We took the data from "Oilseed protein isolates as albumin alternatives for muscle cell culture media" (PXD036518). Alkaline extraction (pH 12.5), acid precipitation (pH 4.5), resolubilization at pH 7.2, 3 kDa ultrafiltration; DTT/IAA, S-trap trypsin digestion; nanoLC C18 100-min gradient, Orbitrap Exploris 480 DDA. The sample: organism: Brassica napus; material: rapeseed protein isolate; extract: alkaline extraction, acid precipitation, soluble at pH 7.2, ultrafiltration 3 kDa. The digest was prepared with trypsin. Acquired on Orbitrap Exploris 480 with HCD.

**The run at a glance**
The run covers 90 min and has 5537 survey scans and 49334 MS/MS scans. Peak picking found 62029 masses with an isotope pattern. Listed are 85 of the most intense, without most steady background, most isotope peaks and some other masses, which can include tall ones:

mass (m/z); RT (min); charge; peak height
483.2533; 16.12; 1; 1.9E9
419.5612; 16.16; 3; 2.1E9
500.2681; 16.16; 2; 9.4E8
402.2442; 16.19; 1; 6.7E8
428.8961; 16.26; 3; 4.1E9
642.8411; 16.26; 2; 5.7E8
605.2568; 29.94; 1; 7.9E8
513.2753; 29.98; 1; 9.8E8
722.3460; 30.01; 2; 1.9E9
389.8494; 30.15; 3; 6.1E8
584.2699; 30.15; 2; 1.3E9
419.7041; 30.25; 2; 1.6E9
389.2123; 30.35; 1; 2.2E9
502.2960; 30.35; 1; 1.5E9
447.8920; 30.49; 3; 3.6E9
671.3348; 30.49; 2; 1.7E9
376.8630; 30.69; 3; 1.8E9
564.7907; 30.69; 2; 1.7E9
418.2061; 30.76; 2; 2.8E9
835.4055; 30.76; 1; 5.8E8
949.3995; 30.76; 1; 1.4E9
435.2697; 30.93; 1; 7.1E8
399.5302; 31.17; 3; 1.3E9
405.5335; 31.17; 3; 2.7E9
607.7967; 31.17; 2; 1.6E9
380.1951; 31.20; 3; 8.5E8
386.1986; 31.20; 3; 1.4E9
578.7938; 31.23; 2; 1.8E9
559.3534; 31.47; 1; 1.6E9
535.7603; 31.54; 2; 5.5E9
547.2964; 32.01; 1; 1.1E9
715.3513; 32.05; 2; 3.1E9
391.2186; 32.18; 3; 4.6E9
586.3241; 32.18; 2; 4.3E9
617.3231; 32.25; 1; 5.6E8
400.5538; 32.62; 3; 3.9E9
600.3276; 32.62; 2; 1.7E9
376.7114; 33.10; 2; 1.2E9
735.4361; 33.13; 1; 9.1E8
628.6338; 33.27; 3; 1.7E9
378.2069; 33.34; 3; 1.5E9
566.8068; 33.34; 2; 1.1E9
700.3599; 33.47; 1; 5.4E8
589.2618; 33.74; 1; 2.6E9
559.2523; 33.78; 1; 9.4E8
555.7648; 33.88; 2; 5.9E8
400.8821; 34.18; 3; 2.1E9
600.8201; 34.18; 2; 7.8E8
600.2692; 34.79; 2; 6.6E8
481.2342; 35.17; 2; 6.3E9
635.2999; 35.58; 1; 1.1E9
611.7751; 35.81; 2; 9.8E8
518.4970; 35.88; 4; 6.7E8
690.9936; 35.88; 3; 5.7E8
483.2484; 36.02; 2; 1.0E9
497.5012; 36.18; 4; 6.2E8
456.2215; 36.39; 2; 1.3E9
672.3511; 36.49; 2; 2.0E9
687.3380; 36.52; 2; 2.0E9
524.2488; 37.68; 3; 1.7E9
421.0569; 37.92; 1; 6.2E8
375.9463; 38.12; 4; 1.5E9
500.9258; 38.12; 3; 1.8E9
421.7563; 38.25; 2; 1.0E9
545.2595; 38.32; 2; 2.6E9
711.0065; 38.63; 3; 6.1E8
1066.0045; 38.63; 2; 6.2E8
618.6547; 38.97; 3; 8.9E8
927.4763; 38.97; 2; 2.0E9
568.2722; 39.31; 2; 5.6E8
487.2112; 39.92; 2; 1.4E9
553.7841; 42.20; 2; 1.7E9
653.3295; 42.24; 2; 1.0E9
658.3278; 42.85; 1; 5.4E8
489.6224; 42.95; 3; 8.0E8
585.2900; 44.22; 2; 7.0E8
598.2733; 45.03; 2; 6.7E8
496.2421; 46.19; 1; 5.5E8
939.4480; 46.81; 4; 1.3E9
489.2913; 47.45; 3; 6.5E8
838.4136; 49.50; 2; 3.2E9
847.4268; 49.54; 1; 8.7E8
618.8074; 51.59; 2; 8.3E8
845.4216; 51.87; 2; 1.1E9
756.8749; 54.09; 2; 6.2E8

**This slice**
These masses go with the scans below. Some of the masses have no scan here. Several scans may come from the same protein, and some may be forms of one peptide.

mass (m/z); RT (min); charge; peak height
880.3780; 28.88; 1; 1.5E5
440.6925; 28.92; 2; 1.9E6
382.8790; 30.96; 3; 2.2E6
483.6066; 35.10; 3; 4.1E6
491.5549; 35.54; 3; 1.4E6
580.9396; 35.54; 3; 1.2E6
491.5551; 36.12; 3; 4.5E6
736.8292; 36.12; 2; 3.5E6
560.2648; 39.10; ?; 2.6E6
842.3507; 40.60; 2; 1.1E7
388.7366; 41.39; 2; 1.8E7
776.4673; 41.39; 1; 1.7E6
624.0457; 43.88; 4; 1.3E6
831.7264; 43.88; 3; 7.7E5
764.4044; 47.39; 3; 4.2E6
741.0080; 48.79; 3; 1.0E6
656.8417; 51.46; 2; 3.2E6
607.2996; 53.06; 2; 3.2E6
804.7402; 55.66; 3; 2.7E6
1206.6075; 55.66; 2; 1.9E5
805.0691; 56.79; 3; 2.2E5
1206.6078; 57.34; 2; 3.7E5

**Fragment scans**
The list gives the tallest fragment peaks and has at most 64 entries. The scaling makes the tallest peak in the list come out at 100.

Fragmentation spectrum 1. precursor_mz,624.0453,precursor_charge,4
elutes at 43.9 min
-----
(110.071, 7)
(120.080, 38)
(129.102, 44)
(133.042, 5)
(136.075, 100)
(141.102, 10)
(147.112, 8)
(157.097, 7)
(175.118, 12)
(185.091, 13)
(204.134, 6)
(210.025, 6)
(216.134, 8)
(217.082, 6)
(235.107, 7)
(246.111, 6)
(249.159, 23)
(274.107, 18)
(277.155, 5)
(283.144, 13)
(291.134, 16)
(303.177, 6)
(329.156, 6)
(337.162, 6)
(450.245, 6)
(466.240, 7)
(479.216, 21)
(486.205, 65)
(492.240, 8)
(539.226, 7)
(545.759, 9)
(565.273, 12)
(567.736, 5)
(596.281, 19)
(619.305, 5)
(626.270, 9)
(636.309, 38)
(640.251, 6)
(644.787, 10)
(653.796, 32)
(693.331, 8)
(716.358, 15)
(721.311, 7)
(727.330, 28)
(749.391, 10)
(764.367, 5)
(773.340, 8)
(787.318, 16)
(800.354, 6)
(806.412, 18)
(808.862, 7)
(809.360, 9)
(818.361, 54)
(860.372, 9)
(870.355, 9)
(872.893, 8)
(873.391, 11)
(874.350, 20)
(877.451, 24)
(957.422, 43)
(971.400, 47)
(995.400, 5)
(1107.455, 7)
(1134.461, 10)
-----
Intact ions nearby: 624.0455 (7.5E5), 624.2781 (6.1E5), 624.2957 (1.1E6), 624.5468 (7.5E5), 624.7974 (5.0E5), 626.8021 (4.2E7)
Match: AGHAIDAIGAYFDTGSKPGGDSNSGK
Estimated confidence: 99%
From: Jacalin-type lectin domain-containing protein (HID58_070512, A0ABQ7YZ06)
Marked peaks: 136.075 imm. Y, 818.361 y9, 129.102 y1-H2O, 636.309 b7, 120.080 imm. F, 653.796 y14 2+, 727.330 y15 2+, 877.451 b10, 596.281 y13 2+, 806.412 b9, 565.273 b6, 873.391 y18 2+ 13C, 644.787 y14-H2O 2+, 749.391 b8, 809.360 y16 2+ 13C, 545.759 y12 2+, 492.240 y5, 872.893 y18 2+, 216.134 internal SK, 147.112 y1, 693.331 b14-H2O 2+, 110.071 imm. H, 721.311 y8, 235.107 internal AY, 808.862 y16 2+, 337.162 b4, 217.082 internal DT, 204.134 y2, 800.354 y9-H2O, 450.245 b5

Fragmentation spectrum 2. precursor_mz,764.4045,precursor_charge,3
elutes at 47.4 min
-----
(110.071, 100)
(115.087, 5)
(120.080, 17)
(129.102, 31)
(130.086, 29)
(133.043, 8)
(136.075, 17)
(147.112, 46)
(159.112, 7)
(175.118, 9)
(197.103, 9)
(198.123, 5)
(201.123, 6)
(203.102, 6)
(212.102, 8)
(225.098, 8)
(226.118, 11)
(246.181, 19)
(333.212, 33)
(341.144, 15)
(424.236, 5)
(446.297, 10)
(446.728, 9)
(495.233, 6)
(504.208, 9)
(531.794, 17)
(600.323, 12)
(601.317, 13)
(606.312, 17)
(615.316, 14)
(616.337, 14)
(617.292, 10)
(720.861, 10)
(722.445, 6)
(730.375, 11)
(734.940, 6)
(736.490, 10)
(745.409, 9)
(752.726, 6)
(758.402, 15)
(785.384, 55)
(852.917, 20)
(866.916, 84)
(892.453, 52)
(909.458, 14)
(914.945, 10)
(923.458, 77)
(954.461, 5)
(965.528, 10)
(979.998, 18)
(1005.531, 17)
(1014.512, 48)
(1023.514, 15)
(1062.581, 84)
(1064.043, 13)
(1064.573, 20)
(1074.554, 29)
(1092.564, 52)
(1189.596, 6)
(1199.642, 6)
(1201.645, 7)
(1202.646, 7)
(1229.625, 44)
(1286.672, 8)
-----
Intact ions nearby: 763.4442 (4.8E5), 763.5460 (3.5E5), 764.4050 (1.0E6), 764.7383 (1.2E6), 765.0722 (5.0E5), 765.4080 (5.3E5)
Match: RSTIGTFEISHPNEYLISVK
Estimated confidence: 99%
From: Jacalin-type lectin domain-containing protein (HID58_070512, A0ABQ7YZ06)
Marked peaks: 110.071 imm. H, 1062.581 y9, 866.916 b15 2+, 923.458 b16 2+, 785.384 b14 2+, 1092.564 b10, 892.453 b8, 1014.512 b18-H2O 2+, 147.112 y1, 1229.625 b11, 333.212 y3, 129.102 y1-H2O, 130.086 y1-NH3, 1074.554 b10-H2O, 1064.573 a10, 246.181 y2, 979.998 b17 2+, 1005.531 b9, 136.075 imm. Y, 531.794 y9 2+, 120.080 imm. F, 606.312 b11-H2O 2+, 758.402 prec-H2O 3+, 341.144 internal PNE, 1023.514 b18 2+, 616.337 b6, 615.316 b11 2+, 1064.043 b19-H2O 2+, 600.323 y10 2+, 730.375 internal PNEYLI, 720.861 b13 2+, 965.528 y8, 914.945 b16-NH3 2+, 617.292 internal PNEYL, 446.297 y4, 197.103 internal SH-CO, 504.208 internal PNEY, 446.728 b8 2+, 225.098 internal SH, 212.102 internal PN, 1286.672 y11, 1199.642 y10, 722.445 y6, 201.123 internal IS

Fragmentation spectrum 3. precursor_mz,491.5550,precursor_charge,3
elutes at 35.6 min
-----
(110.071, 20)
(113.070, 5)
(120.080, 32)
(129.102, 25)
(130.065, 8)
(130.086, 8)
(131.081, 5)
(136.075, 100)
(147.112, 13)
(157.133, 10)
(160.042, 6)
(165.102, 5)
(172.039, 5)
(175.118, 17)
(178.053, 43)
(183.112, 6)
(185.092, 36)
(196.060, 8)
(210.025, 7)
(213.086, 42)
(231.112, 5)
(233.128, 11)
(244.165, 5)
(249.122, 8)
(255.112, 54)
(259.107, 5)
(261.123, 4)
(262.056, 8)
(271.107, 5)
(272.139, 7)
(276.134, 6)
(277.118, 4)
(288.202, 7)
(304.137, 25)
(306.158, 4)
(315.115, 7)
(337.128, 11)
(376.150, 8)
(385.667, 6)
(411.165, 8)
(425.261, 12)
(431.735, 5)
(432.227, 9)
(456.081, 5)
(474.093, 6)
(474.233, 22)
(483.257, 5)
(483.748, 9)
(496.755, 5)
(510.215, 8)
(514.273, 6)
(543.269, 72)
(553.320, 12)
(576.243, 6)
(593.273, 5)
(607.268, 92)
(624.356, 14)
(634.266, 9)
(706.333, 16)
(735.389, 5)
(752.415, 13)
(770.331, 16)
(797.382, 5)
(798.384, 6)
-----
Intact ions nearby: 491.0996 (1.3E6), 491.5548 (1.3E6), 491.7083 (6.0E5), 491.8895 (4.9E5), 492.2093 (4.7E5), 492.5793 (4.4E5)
Match: GTEFEFKGEN(+0.98)GEK
Estimated confidence: 45%
From: Jacalin-type lectin domain-containing protein (HID58_070512, A0ABQ7YZ06), if the peptide is right
Marked peaks: 120.080 imm. F, 129.102 y1-H2O, 147.112 y1, 634.266 y6, 130.086 y1-NH3, 131.081 a2, 593.273 y10 2+

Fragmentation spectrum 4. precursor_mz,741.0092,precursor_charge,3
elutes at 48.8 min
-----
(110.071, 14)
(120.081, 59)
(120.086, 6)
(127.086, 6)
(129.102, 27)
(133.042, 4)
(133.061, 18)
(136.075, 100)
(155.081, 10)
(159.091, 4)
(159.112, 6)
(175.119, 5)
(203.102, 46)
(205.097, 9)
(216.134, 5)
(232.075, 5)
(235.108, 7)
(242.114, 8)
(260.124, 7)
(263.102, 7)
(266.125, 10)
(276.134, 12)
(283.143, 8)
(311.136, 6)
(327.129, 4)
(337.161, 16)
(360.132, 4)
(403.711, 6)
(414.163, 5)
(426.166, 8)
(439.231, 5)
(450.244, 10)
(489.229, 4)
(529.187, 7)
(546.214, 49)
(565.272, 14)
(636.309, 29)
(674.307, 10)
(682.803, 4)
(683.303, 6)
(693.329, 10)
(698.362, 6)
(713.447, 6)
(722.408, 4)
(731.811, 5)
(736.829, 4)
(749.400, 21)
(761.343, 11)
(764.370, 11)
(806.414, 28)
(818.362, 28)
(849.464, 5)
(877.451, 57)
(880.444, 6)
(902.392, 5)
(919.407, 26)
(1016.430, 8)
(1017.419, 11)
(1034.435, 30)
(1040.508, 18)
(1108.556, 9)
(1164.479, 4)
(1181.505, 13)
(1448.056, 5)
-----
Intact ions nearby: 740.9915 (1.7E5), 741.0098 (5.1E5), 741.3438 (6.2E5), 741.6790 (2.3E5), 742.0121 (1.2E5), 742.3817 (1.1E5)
Relative to scan 1, the neutral mass is about 272.15 Da lighter. Recurring here: that scan's b4, b5, b6, b7, b8, b9 and b10. Shifted by that mass: scan 1's y9 to 546.214 (y6 here).
Match: AGHAIDAIGAYFDTGSKPGGDSN
Estimated confidence: 99%
From: Jacalin-type lectin domain-containing protein (HID58_070512, A0ABQ7YZ06)
Marked peaks: 136.075 imm. Y, 120.081 imm. F, 877.451 b10, 546.214 y6, 1034.435 y11, 636.309 b7, 806.414 b9, 818.362 y9, 919.407 y10, 749.400 b8, 1040.508 b11, 133.061 y1, 337.161 b4, 110.071 imm. H, 565.272 b6, 1181.505 y12, 1017.419 y11-NH3, 761.343 y8, 674.307 y7, 155.081 internal PG, 266.125 b3, 693.329 b14-H2O 2+, 450.244 b5, 283.143 b6 2+, 1016.430 y11-H2O, 426.166 internal YFD, 263.102 internal FD, 529.187 y6-NH3, 235.108 internal AY, 127.086 internal PG-CO, 311.136 internal YF, 403.711 b9 2+, 414.163 internal PGGDS, 216.134 internal SK, 902.392 y10-NH3, 439.231 b10 2+, 327.129 internal PGGD, 1164.479 y12-NH3

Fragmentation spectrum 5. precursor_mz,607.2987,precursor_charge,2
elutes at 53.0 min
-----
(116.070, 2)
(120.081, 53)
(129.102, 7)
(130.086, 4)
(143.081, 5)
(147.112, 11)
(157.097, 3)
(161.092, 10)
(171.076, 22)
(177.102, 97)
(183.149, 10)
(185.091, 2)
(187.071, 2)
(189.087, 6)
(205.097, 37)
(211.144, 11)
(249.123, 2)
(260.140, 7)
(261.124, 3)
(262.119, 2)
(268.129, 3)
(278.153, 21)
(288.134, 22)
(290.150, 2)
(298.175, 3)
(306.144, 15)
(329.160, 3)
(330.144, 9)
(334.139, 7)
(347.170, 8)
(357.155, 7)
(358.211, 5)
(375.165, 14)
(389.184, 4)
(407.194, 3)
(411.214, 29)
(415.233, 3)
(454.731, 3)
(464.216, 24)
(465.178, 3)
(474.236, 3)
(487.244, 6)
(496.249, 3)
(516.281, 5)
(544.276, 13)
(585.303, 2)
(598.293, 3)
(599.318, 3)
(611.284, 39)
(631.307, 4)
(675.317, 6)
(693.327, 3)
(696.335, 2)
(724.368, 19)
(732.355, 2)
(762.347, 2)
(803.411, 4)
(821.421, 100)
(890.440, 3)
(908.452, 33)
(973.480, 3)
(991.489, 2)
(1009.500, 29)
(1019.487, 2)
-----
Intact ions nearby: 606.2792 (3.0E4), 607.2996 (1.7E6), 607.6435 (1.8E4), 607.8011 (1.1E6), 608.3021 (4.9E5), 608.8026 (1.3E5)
Match: GFTSPLFGEMK
Estimated confidence: 99%
From: Jacalin-type lectin domain-containing protein (HID58_070512, A0ABQ7YZ06)
Marked peaks: 821.421 y7, 177.102 a2, 120.081 imm. F, 611.284 y5, 205.097 b2, 908.452 y8, 411.214 y7 2+, 1009.500 y9, 464.216 y4, 288.134 b3-H2O, 171.076 internal TS-H2O, 278.153 y2, 724.368 y6, 306.144 b3, 375.165 b4-H2O, 544.276 internal PLFGE, 147.112 y1, 211.144 internal PL, 183.149 internal PL-CO, 161.092 internal TS-CO, 334.139 internal FGE, 129.102 y1-H2O, 260.140 y2-H2O, 675.317 internal PLFGEM, 189.087 internal TS, 358.211 internal PLF, 130.086 y1-NH3, 389.184 y3-H2O, 803.411 y7-H2O, 407.194 y3, 465.178 internal FGEM, 454.731 y8 2+, 415.233 internal PLFG, 261.124 y2-NH3, 298.175 internal SPL, 890.440 y8-H2O, 157.097 internal SP-CO, 598.293 prec-H2O 2+, 496.249 y9-H2O 2+, 249.123 internal FT, 185.091 internal SP, 991.489 y9-H2O, 585.303 b6-H2O, 187.071 internal GE

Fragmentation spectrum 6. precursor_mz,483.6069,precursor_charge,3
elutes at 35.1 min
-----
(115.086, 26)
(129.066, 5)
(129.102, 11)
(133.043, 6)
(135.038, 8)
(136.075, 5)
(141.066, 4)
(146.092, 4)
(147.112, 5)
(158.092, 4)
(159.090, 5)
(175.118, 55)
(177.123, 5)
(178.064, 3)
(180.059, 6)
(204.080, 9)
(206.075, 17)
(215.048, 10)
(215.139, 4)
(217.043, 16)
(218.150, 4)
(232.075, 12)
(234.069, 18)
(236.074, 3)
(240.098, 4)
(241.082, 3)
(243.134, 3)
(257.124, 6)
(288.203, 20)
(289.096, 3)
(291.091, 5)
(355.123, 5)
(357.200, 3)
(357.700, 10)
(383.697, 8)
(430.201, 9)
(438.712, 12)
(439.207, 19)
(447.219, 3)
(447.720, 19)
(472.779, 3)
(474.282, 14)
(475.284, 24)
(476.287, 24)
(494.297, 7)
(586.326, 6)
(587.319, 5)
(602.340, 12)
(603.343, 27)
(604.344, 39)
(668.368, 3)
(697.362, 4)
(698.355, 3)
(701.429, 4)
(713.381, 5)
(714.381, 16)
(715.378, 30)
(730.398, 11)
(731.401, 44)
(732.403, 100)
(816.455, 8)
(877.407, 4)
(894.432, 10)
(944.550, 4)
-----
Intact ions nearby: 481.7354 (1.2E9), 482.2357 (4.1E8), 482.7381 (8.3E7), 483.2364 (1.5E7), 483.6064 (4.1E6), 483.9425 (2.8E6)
Match: IEYVKDGKVEIR
Estimated confidence: 90%
From: Jacalin-type lectin domain-containing protein (HID58_070512, A0ABQ7YZ06)
Marked peaks: 175.118 y1, 288.203 y2, 816.455 y7, 136.075 imm. Y, 215.139 a2, 944.550 y8, 701.429 y6, 158.092 y1-NH3, 472.779 y8 2+, 668.368 y11 2+, 243.134 b2

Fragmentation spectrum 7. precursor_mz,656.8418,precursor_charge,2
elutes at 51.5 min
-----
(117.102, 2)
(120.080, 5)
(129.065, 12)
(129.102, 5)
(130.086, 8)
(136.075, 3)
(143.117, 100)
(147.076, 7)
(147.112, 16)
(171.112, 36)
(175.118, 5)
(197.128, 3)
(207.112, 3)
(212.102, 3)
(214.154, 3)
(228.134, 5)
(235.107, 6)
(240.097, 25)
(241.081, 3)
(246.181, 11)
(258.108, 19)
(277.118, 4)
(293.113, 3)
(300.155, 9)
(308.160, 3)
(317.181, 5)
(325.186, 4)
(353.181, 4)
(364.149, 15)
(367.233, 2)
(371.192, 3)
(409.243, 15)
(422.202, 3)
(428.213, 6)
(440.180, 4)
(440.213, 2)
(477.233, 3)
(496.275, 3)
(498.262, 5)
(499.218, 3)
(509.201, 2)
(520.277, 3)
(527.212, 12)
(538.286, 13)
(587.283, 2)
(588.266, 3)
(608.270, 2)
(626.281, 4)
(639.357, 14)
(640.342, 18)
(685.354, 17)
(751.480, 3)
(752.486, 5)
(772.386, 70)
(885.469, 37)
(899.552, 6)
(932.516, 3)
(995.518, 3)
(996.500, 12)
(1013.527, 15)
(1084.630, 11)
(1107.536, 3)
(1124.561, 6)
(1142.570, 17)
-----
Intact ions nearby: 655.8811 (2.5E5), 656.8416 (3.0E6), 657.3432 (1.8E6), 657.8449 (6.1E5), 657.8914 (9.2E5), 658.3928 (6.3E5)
Match: GIEQISFEYVK
Estimated confidence: 99%
From: Jacalin-type lectin domain-containing protein (HID58_070512, A0ABQ7YZ06)
Marked peaks: 143.117 a2, 772.386 y6, 885.469 y7, 171.112 b2, 240.097 internal EQ-H2O, 258.108 internal EQ, 1142.570 y9, 685.354 y5, 147.112 y1, 409.243 y3, 1013.527 y8, 364.149 internal SFE, 538.286 y4, 527.212 internal SFEY, 996.500 y8-NH3, 246.181 y2, 300.155 b3, 130.086 y1-NH3, 235.107 internal SF, 1124.561 y9-H2O, 428.213 b4, 120.080 imm. F, 498.262 y8-H2O 2+, 129.102 y1-H2O, 277.118 internal FE, 440.180 internal FEY, 353.181 internal IEQ-H2O, 207.112 internal SF-CO, 293.113 internal EY, 136.075 imm. Y, 371.192 internal IEQ, 477.233 internal ISFE, 520.277 y4-H2O, 995.518 y8-H2O

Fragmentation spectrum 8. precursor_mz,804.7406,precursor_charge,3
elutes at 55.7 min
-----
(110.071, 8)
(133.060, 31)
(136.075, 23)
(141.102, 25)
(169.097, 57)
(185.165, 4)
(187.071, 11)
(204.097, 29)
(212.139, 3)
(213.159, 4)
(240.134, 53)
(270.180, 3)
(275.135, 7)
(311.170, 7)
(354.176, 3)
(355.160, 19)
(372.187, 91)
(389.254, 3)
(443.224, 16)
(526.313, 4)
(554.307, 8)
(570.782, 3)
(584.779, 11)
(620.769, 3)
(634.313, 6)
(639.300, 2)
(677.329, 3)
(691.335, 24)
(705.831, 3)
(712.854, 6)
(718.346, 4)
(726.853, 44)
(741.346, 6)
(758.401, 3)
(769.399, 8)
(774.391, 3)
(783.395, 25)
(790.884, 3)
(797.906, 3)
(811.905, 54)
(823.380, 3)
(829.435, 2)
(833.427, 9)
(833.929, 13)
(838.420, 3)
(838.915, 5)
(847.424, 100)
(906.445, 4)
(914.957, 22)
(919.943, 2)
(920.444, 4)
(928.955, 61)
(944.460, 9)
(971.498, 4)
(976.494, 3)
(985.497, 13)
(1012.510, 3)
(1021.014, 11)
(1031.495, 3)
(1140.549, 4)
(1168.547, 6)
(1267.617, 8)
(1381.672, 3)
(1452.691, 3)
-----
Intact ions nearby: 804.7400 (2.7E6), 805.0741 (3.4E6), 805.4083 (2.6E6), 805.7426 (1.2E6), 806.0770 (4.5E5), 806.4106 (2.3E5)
Match: IVGFHGFADSHVNALGAYIAPAAN
Estimated confidence: 99%
From: Jacalin-type lectin domain-containing protein (HID58_070512, A0ABQ7YZ06)
Marked peaks: 847.424 y9, 372.187 y4, 928.955 b18 2+, 169.097 internal AP, 811.905 b16 2+, 240.134 internal APA, 726.853 b14 2+, 133.060 y1, 204.097 y2, 783.395 b15 2+, 141.102 internal AP-CO, 691.335 b13 2+, 136.075 imm. Y, 355.160 y4-NH3, 443.224 y5, 985.497 b19 2+, 1021.014 b20 2+, 584.779 b11 2+, 187.071 y2-NH3, 944.460 b9, 554.307 b5, 1267.617 b12, 110.071 imm. H, 311.170 internal APAA, 275.135 y3, 1168.547 b11, 634.313 b12 2+, 838.915 b17-NH3 2+, 526.313 a5, 920.444 b18-NH3 2+, 185.165 a2, 213.159 b2, 718.346 b14-NH3 2+, 1140.549 a11, 354.176 y4-H2O, 270.180 b3, 1381.672 b13, 1452.691 b14, 1031.495 b10, 838.420 b17-H2O 2+, 774.391 b15-H2O 2+, 1012.510 b20-NH3 2+, 976.494 b19-H2O 2+, 758.401 b7, 919.943 b18-H2O 2+, 829.435 b8

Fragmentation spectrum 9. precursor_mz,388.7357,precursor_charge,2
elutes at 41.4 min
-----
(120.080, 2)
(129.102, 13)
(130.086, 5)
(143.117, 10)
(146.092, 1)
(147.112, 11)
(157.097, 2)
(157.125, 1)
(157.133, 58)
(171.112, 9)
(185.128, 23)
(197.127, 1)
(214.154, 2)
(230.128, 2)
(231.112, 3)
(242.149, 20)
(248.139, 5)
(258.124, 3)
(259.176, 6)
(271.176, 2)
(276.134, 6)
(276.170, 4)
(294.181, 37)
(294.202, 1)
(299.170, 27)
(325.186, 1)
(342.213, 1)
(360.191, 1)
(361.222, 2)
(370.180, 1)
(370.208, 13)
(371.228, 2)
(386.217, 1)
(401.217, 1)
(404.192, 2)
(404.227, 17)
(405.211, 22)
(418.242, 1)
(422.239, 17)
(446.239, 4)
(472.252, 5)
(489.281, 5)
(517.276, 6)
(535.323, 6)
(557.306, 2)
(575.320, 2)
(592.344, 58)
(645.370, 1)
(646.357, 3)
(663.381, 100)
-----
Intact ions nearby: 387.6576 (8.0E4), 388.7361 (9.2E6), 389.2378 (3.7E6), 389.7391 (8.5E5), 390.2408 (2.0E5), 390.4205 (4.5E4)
Match: IAGIQFK
Estimated confidence: 98%
From: Jacalin-type lectin domain-containing protein (HID58_070512, A0ABQ7YZ06)
Marked peaks: 663.381 y6, 592.344 y5, 157.133 a2, 294.181 y2, 299.170 internal GIQ, 185.128 b2, 405.211 y3-NH3, 242.149 b3, 422.239 y3, 404.227 y3-H2O, 370.208 internal AGIQ, 129.102 y1-H2O, 147.112 y1, 143.117 internal GI-CO, 171.112 internal GI, 535.323 y4, 276.134 internal QF, 248.139 internal QF-CO, 130.086 y1-NH3, 276.170 y2-H2O, 446.239 internal GIQF, 646.357 y6-NH3, 120.080 imm. F, 575.320 y5-NH3, 214.154 a3

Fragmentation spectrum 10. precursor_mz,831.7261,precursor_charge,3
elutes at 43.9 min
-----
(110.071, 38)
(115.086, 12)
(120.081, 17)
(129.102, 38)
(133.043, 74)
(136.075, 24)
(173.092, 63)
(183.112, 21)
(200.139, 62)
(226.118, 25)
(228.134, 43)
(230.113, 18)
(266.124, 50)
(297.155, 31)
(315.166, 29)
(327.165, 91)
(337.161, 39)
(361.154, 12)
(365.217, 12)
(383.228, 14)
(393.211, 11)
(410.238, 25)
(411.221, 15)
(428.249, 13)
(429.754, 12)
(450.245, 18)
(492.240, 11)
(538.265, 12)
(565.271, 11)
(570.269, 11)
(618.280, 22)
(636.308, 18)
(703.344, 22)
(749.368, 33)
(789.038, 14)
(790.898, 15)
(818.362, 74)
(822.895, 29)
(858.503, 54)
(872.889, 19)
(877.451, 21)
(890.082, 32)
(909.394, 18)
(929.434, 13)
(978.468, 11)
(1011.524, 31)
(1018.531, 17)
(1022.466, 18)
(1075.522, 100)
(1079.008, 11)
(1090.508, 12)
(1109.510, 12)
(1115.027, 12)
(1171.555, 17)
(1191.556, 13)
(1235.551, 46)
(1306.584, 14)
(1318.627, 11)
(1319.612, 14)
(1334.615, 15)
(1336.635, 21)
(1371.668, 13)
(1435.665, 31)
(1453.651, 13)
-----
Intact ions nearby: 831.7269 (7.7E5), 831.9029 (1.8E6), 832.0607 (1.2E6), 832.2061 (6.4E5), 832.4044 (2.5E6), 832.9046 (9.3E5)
Same neutral mass as scan 1, in a different charge state and at about the same time. The peaks in common include that scan's b4, b5, b6, b7, b10, y5, y9 and y18 2+.
Match: AGHAIDAIGAYFDTGSKPGGDSNSGK
Estimated confidence: 99%
From: Jacalin-type lectin domain-containing protein (HID58_070512, A0ABQ7YZ06)
Marked peaks: 818.362 y9, 266.124 b3, 337.161 b4, 129.102 y1-H2O, 110.071 imm. H, 136.075 imm. Y, 877.451 b10, 872.889 y18 2+, 636.308 b7, 450.245 b5, 1022.466 y21 2+, 120.081 imm. F, 1306.584 y14, 789.038 y24 3+, 1191.556 y13, 1453.651 y15, 929.434 y19 2+, 1090.508 y12, 492.240 y5, 565.271 b6, 1079.008 y22 2+

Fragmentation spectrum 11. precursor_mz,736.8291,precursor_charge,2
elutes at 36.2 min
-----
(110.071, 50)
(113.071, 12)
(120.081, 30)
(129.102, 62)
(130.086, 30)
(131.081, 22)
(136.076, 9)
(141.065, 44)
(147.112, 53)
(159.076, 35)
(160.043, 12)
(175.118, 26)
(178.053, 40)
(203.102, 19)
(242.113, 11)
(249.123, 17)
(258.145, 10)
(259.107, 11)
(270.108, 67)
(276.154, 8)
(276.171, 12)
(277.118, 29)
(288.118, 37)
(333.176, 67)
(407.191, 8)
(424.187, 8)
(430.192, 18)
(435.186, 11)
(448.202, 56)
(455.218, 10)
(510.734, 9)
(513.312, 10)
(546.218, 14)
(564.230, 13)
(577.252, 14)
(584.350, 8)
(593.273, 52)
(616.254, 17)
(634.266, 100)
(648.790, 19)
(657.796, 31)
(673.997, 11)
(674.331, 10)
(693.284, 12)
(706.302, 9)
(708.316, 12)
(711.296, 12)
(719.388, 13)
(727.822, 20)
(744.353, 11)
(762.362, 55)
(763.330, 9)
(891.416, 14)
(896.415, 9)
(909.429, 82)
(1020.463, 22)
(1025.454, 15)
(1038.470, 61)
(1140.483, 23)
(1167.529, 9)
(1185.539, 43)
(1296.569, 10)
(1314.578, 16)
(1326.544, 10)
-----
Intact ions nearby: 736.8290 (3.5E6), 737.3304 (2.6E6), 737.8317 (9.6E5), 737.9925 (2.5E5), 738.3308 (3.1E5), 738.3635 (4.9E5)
Match: GTEFEFKGEN(+0.98)GEK
Estimated confidence: 99%
From: Jacalin-type lectin domain-containing protein (HID58_070512, A0ABQ7YZ06)
Marked peaks: 634.266 y6, 909.429 y8, 270.108 b3-H2O, 333.176 y3, 129.102 y1-H2O, 1038.470 y9, 448.202 y4, 762.362 y7, 147.112 y1, 593.273 y10 2+, 141.065 b2-H2O, 1185.539 y10, 288.118 b3, 159.076 b2, 657.796 y11 2+, 130.086 y1-NH3, 120.081 imm. F, 277.118 internal EF, 1140.483 b10, 131.081 a2, 1020.463 y9-H2O, 727.822 prec-H2O 2+, 648.790 y11-H2O 2+, 430.192 y4-H2O, 616.254 y6-H2O, 249.123 internal EF-CO, 1314.578 y11, 1025.454 b9, 546.218 b5-H2O, 891.416 y8-H2O, 564.230 b5, 711.296 b6, 693.284 b6-H2O, 276.171 internal FK, 708.316 y12 2+, 259.107 internal EF-H2O, 744.353 y7-H2O, 435.186 b4, 1326.544 b12, 258.145 y2-H2O, 455.218 y8 2+, 1296.569 y11-H2O, 510.734 y9-H2O 2+, 896.415 b8, 1167.529 y10-H2O, 276.154 y2, 424.187 internal FEF, 407.191 a4

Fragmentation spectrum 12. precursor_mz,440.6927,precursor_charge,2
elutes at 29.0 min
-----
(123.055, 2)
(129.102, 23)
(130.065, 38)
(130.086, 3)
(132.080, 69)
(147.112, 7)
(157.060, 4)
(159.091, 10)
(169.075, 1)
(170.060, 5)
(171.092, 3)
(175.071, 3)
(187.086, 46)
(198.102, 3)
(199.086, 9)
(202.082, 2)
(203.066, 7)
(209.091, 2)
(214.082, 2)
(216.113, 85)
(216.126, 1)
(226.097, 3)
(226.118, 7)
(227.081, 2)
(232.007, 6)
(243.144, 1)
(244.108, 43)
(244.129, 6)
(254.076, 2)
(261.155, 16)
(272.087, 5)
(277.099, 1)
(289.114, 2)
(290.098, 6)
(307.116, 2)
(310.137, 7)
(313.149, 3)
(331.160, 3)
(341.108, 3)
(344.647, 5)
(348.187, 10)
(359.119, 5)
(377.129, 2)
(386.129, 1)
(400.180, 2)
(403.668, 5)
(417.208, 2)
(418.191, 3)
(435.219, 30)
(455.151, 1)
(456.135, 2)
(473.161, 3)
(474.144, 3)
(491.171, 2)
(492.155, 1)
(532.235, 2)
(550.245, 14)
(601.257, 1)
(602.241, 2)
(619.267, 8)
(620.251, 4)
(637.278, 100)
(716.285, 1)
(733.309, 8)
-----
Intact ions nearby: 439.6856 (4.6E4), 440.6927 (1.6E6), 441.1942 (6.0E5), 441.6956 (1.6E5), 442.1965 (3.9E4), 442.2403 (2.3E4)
Match: GWSDSSNK
Estimated confidence: 99%
From: Jacalin-type lectin domain-containing protein (HID58_070512, A0ABQ7YZ06)
Marked peaks: 637.278 y6, 216.113 a2, 244.108 b2, 435.219 y4, 129.102 y1-H2O, 261.155 y2, 550.245 y5, 159.091 imm. W, 348.187 y3, 619.267 y6-H2O, 147.112 y1, 203.066 internal SD, 310.137 y6-H2O 2+, 290.098 internal SDS, 244.129 y2-NH3, 272.087 internal SDS-H2O, 403.668 y7-NH3 2+, 157.060 internal SS-H2O, 620.251 y6-NH3, 175.071 internal SS, 130.086 y1-NH3, 331.160 y3-NH3, 226.097 b2-H2O, 418.191 y4-NH3, 202.082 internal SN, 417.208 y4-H2O, 377.129 internal SDSS, 532.235 y5-H2O, 289.114 internal SSN, 243.144 y2-H2O

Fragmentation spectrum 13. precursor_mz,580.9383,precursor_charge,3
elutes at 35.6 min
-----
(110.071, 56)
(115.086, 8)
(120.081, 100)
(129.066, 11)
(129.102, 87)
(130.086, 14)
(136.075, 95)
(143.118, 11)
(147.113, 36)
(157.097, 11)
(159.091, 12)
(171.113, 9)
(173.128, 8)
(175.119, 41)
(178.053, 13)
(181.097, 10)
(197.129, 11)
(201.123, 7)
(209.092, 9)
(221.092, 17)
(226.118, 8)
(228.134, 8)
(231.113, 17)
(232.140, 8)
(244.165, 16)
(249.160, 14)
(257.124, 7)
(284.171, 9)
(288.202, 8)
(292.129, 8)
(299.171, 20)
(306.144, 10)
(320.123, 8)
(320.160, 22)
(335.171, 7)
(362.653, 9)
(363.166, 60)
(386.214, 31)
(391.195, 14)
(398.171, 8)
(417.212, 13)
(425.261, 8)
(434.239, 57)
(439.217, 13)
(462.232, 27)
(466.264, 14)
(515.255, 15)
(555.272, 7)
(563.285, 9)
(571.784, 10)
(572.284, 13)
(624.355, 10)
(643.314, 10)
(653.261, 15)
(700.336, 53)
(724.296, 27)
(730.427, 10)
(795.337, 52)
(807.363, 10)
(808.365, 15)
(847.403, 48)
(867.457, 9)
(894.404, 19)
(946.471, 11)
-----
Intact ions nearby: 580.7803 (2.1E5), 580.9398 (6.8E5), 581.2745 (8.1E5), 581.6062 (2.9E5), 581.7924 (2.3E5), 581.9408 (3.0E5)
Match: GSHGGGEAAAVFGQEGPGR
Estimated confidence: 99%
From: hypothetical protein (BnaC03g23780D, A0A078I152)
Marked peaks: 120.081 imm. F, 110.071 imm. H, 700.336 y7, 795.337 b10, 847.403 y8, 175.119 y1, 386.214 y4, 724.296 b9, 894.404 b11, 515.255 y5, 653.261 b8, 572.284 y12-NH3 2+ 13C, 946.471 y9, 571.784 y12-NH3 2+, 643.314 y6, 362.653 b9 2+, 398.171 b10 2+, 232.140 y2

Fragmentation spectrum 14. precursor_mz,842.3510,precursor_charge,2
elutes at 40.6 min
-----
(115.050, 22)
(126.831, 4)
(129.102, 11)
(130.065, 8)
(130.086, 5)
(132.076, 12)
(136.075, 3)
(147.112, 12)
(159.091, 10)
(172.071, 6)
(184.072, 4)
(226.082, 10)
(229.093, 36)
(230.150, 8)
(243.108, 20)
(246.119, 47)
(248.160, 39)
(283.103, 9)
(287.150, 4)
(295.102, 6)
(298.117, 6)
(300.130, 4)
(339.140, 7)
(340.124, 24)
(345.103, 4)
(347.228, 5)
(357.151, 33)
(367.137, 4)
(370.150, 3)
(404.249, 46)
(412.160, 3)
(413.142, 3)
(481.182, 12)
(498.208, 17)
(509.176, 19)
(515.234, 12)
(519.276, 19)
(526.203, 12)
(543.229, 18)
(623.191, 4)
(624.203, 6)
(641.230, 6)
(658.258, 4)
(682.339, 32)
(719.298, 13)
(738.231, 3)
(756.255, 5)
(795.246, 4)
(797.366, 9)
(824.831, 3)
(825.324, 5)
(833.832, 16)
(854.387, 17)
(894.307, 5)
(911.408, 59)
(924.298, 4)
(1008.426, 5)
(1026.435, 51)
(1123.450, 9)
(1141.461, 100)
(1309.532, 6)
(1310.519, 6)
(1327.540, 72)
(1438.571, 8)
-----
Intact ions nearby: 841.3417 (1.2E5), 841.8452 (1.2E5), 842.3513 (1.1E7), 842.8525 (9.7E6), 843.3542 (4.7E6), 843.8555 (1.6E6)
Match: GGNQWDDGGDYDGVTK
Estimated confidence: 99%
From: Jacalin-type lectin domain-containing protein (HID58_070512, A0ABQ7YZ06)
Marked peaks: 1141.461 y11, 1327.540 y12, 911.408 y9, 1026.435 y10, 404.249 y4, 248.160 y2, 229.093 b3, 357.151 b4, 682.339 y6, 340.124 b4-NH3, 115.050 b2, 243.108 internal NQ, 519.276 y5, 543.229 b5, 854.387 y8, 833.832 prec-NH3 2+, 719.298 y13-H2O 2+, 515.234 a5, 526.203 b5-NH3, 147.112 y1, 129.102 y1-H2O, 159.091 imm. W, 1123.450 y11-H2O, 797.366 y7, 1438.571 y13-NH3, 230.150 y2-H2O, 339.140 b4-H2O, 1310.519 y12-NH3, 1309.532 y12-H2O, 641.230 b6-NH3, 172.071 internal GN, 1008.426 y10-H2O, 347.228 y3, 756.255 b7-NH3, 130.086 y1-NH3, 658.258 b6, 345.103 internal DDGG, 300.130 internal GNQ, 136.075 imm. Y

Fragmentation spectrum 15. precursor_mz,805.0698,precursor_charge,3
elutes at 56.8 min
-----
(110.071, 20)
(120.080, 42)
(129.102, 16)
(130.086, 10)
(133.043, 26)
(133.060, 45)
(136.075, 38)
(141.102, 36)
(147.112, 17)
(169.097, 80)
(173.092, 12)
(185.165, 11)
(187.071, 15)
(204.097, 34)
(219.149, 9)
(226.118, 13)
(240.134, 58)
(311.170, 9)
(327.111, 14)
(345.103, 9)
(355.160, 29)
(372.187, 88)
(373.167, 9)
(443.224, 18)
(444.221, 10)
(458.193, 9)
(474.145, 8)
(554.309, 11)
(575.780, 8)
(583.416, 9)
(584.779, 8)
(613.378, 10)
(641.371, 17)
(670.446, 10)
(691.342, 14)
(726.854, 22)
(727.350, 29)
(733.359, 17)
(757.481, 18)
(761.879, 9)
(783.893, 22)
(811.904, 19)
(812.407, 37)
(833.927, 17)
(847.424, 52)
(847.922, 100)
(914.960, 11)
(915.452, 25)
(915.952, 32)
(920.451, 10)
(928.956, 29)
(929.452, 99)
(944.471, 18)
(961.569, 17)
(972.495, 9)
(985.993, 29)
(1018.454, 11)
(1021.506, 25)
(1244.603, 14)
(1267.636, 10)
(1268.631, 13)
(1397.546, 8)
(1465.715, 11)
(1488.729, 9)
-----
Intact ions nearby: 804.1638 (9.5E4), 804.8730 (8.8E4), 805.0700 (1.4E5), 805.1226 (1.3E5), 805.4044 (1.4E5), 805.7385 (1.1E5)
Against scan 8, the neutral mass is about 0.99 Da heavier. Recurring here: scan 8's b9, b11 2+, b12, y1, y2, y4, y5 and y9. Moved by the same mass, divided by the ion's charge: scan 8's b14 2+ to 727.350, b15 2+ to 783.893, b16 2+ to 812.407, b18 2+ to 929.452, b19 2+ to 985.993.
Match: IVGFHGFADSHVN(+0.98)ALGAYIAPAAN
Estimated confidence: 70%
From: Jacalin-type lectin domain-containing protein (HID58_070512, A0ABQ7YZ06), if the peptide is right
Marked peaks: 847.922 b17 2+, 929.452 b18 2+, 372.187 y4, 169.097 internal AP, 240.134 internal APA, 847.424 y9, 133.060 y1, 120.080 imm. F, 136.075 imm. Y, 812.407 b16 2+, 141.102 internal AP-CO, 204.097 y2, 985.993 b19 2+, 727.350 b14 2+, 355.160 y4-NH3, 1021.506 b20 2+, 783.893 b15 2+, 726.854 y15-NH3 2+, 110.071 imm. H, 944.471 b9, 443.224 y5, 187.071 y2-NH3, 1268.631 b12 13C, 185.165 a2, 554.309 b5, 920.451 b18-H2O 2+, 1267.636 b12, 311.170 internal APAA, 575.780 b11-H2O 2+, 584.779 b11 2+

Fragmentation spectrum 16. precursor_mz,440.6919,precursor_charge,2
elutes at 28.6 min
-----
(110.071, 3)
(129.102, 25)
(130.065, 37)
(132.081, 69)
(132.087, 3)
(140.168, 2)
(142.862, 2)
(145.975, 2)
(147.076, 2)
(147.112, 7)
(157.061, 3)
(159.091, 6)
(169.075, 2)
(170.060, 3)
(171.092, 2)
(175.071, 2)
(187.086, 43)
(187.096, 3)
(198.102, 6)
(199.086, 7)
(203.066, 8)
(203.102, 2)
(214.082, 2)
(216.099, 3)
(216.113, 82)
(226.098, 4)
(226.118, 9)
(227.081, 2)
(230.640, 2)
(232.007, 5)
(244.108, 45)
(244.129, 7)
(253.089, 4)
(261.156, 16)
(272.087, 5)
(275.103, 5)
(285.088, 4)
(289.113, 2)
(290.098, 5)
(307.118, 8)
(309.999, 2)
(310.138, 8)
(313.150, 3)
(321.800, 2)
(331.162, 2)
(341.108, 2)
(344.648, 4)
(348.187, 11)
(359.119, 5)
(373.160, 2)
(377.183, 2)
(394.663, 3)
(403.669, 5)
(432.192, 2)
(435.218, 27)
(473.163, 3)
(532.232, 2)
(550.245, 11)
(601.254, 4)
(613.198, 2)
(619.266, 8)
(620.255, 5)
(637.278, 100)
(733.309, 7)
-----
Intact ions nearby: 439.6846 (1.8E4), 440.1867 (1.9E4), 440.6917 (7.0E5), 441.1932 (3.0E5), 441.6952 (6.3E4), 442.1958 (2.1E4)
Same precursor as scan 12 and at about the same time. Shared peaks include that scan's b2, y1, y2, y3, y4, y5 and y6.
Match: GWSDSSNK
Estimated confidence: 99%
From: Jacalin-type lectin domain-containing protein (HID58_070512, A0ABQ7YZ06)
Marked peaks: 637.278 y6, 216.113 a2, 244.108 b2, 435.218 y4, 129.102 y1-H2O, 261.156 y2, 348.187 y3, 550.245 y5, 619.266 y6-H2O, 310.138 y6-H2O 2+, 203.066 internal SD, 244.129 y2-NH3, 147.112 y1, 159.091 imm. W, 290.098 internal SDS, 403.669 y7-NH3 2+, 272.087 internal SDS-H2O, 620.255 y6-NH3, 226.098 b2-H2O, 157.061 internal SS-H2O, 175.071 internal SS, 289.113 internal SSN, 532.232 y5-H2O, 331.162 y3-NH3, 147.076 internal SS-CO

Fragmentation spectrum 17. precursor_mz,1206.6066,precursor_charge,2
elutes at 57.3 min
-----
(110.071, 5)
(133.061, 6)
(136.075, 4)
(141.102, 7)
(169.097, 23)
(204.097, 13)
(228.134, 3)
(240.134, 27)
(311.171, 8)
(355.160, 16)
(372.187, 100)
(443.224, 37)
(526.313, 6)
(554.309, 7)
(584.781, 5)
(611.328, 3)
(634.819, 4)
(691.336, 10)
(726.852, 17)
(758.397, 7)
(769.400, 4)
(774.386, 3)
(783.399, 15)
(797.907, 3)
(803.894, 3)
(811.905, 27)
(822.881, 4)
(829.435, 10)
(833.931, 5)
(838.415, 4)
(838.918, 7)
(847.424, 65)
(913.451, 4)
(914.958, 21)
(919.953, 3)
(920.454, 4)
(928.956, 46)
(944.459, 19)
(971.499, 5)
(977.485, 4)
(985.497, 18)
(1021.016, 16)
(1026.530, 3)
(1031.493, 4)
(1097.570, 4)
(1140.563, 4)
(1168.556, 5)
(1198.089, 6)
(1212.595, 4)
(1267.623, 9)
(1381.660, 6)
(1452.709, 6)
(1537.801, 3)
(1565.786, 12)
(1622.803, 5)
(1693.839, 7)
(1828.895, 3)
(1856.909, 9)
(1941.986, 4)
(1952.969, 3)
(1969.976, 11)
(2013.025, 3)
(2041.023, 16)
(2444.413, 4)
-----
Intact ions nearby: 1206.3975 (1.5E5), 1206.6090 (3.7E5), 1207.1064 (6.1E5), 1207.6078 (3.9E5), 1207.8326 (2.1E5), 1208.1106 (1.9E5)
Same neutral mass as scan 8, at another charge, but 2 min later. Recurring here: that scan's b18 2+, b19 2+, b20 2+, y1, y2, y4, y5 and y9.
Match: IVGFHGFADSHVNALGAYIAPAAN
Estimated confidence: 99%
From: Jacalin-type lectin domain-containing protein (HID58_070512, A0ABQ7YZ06)
Marked peaks: 372.187 y4, 847.424 y9, 928.956 b18 2+, 443.224 y5, 240.134 internal APA, 811.905 b16 2+, 169.097 internal AP, 944.459 b9, 985.497 b19 2+, 726.852 b14 2+, 355.160 y4-NH3, 2041.023 b20, 1021.016 b20 2+, 783.399 b15 2+, 204.097 y2, 1565.786 b15, 1969.976 b19, 691.336 b13 2+, 829.435 b8, 1856.909 b18, 1267.623 b12, 311.171 internal APAA, 554.309 b5, 141.102 internal AP-CO, 1693.839 b17, 758.397 b7, 838.918 b17-NH3 2+, 133.061 y1, 1381.660 b13, 526.313 a5, 1198.089 prec-NH3 2+, 1452.709 b14, 110.071 imm. H, 1622.803 b16, 1168.556 b11, 920.454 b18-H2O 2+ 13C, 136.075 imm. Y, 1140.563 a11, 1941.986 a19, 1031.493 b10, 838.415 b17-H2O 2+, 611.328 b6, 919.953 b18-H2O 2+, 774.386 b15-H2O 2+, 2013.025 a20, 1952.969 b19-NH3

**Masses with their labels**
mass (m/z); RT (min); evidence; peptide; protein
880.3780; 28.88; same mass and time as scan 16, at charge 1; GWSDSSNK; Jacalin-type lectin domain-containing protein (A0ABQ7YZ06)
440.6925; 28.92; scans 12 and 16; GWSDSSNK; Jacalin-type lectin domain-containing protein (A0ABQ7YZ06)
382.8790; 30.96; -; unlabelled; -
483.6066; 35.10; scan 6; IEYVKDGKVEIR; Jacalin-type lectin domain-containing protein (A0ABQ7YZ06)
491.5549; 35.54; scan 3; GTEFEFKGEN(+0.98)GEK (only a guess); Jacalin-type lectin domain-containing protein (A0ABQ7YZ06), if the peptide is right
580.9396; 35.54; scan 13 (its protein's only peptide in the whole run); GSHGGGEAAAVFGQEGPGR; hypothetical protein (A0A078I152) (rests on one peptide)
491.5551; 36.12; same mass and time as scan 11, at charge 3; GTEFEFKGEN(+0.98)GEK; Jacalin-type lectin domain-containing protein (A0ABQ7YZ06)
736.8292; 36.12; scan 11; GTEFEFKGEN(+0.98)GEK; Jacalin-type lectin domain-containing protein (A0ABQ7YZ06)
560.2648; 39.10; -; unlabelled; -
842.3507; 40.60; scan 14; GGNQWDDGGDYDGVTK; Jacalin-type lectin domain-containing protein (A0ABQ7YZ06)
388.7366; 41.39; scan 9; IAGIQFK; Jacalin-type lectin domain-containing protein (A0ABQ7YZ06)
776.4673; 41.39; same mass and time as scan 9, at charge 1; IAGIQFK; Jacalin-type lectin domain-containing protein (A0ABQ7YZ06)
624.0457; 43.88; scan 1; AGHAIDAIGAYFDTGSKPGGDSNSGK; Jacalin-type lectin domain-containing protein (A0ABQ7YZ06)
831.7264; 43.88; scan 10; AGHAIDAIGAYFDTGSKPGGDSNSGK; Jacalin-type lectin domain-containing protein (A0ABQ7YZ06)
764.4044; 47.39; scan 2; RSTIGTFEISHPNEYLISVK; Jacalin-type lectin domain-containing protein (A0ABQ7YZ06)
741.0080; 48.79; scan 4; AGHAIDAIGAYFDTGSKPGGDSN; Jacalin-type lectin domain-containing protein (A0ABQ7YZ06)
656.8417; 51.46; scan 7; GIEQISFEYVK; Jacalin-type lectin domain-containing protein (A0ABQ7YZ06)
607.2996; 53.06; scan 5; GFTSPLFGEMK; Jacalin-type lectin domain-containing protein (A0ABQ7YZ06)
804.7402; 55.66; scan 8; IVGFHGFADSHVNALGAYIAPAAN; Jacalin-type lectin domain-containing protein (A0ABQ7YZ06)
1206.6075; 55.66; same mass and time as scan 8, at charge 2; IVGFHGFADSHVNALGAYIAPAAN; Jacalin-type lectin domain-containing protein (A0ABQ7YZ06)
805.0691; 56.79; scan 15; IVGFHGFADSHVN(+0.98)ALGAYIAPAAN (uncertain); Jacalin-type lectin domain-containing protein (A0ABQ7YZ06), if the peptide is right
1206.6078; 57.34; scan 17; IVGFHGFADSHVNALGAYIAPAAN; Jacalin-type lectin domain-containing protein (A0ABQ7YZ06)

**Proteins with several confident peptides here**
- Scans 1, 2, 4, 5, 6, 7, 8, 9, 10, 11, 12, 14, 16 and 17: 11 peptides of Jacalin-type lectin domain-containing protein (HID58_070512, A0ABQ7YZ06). These scans cover residues 646-657, 706-729, 737-762, 819-834, 842-852, 868-902 and 933-956 of its 956 residues. Scans 3 and 15 may belong here too.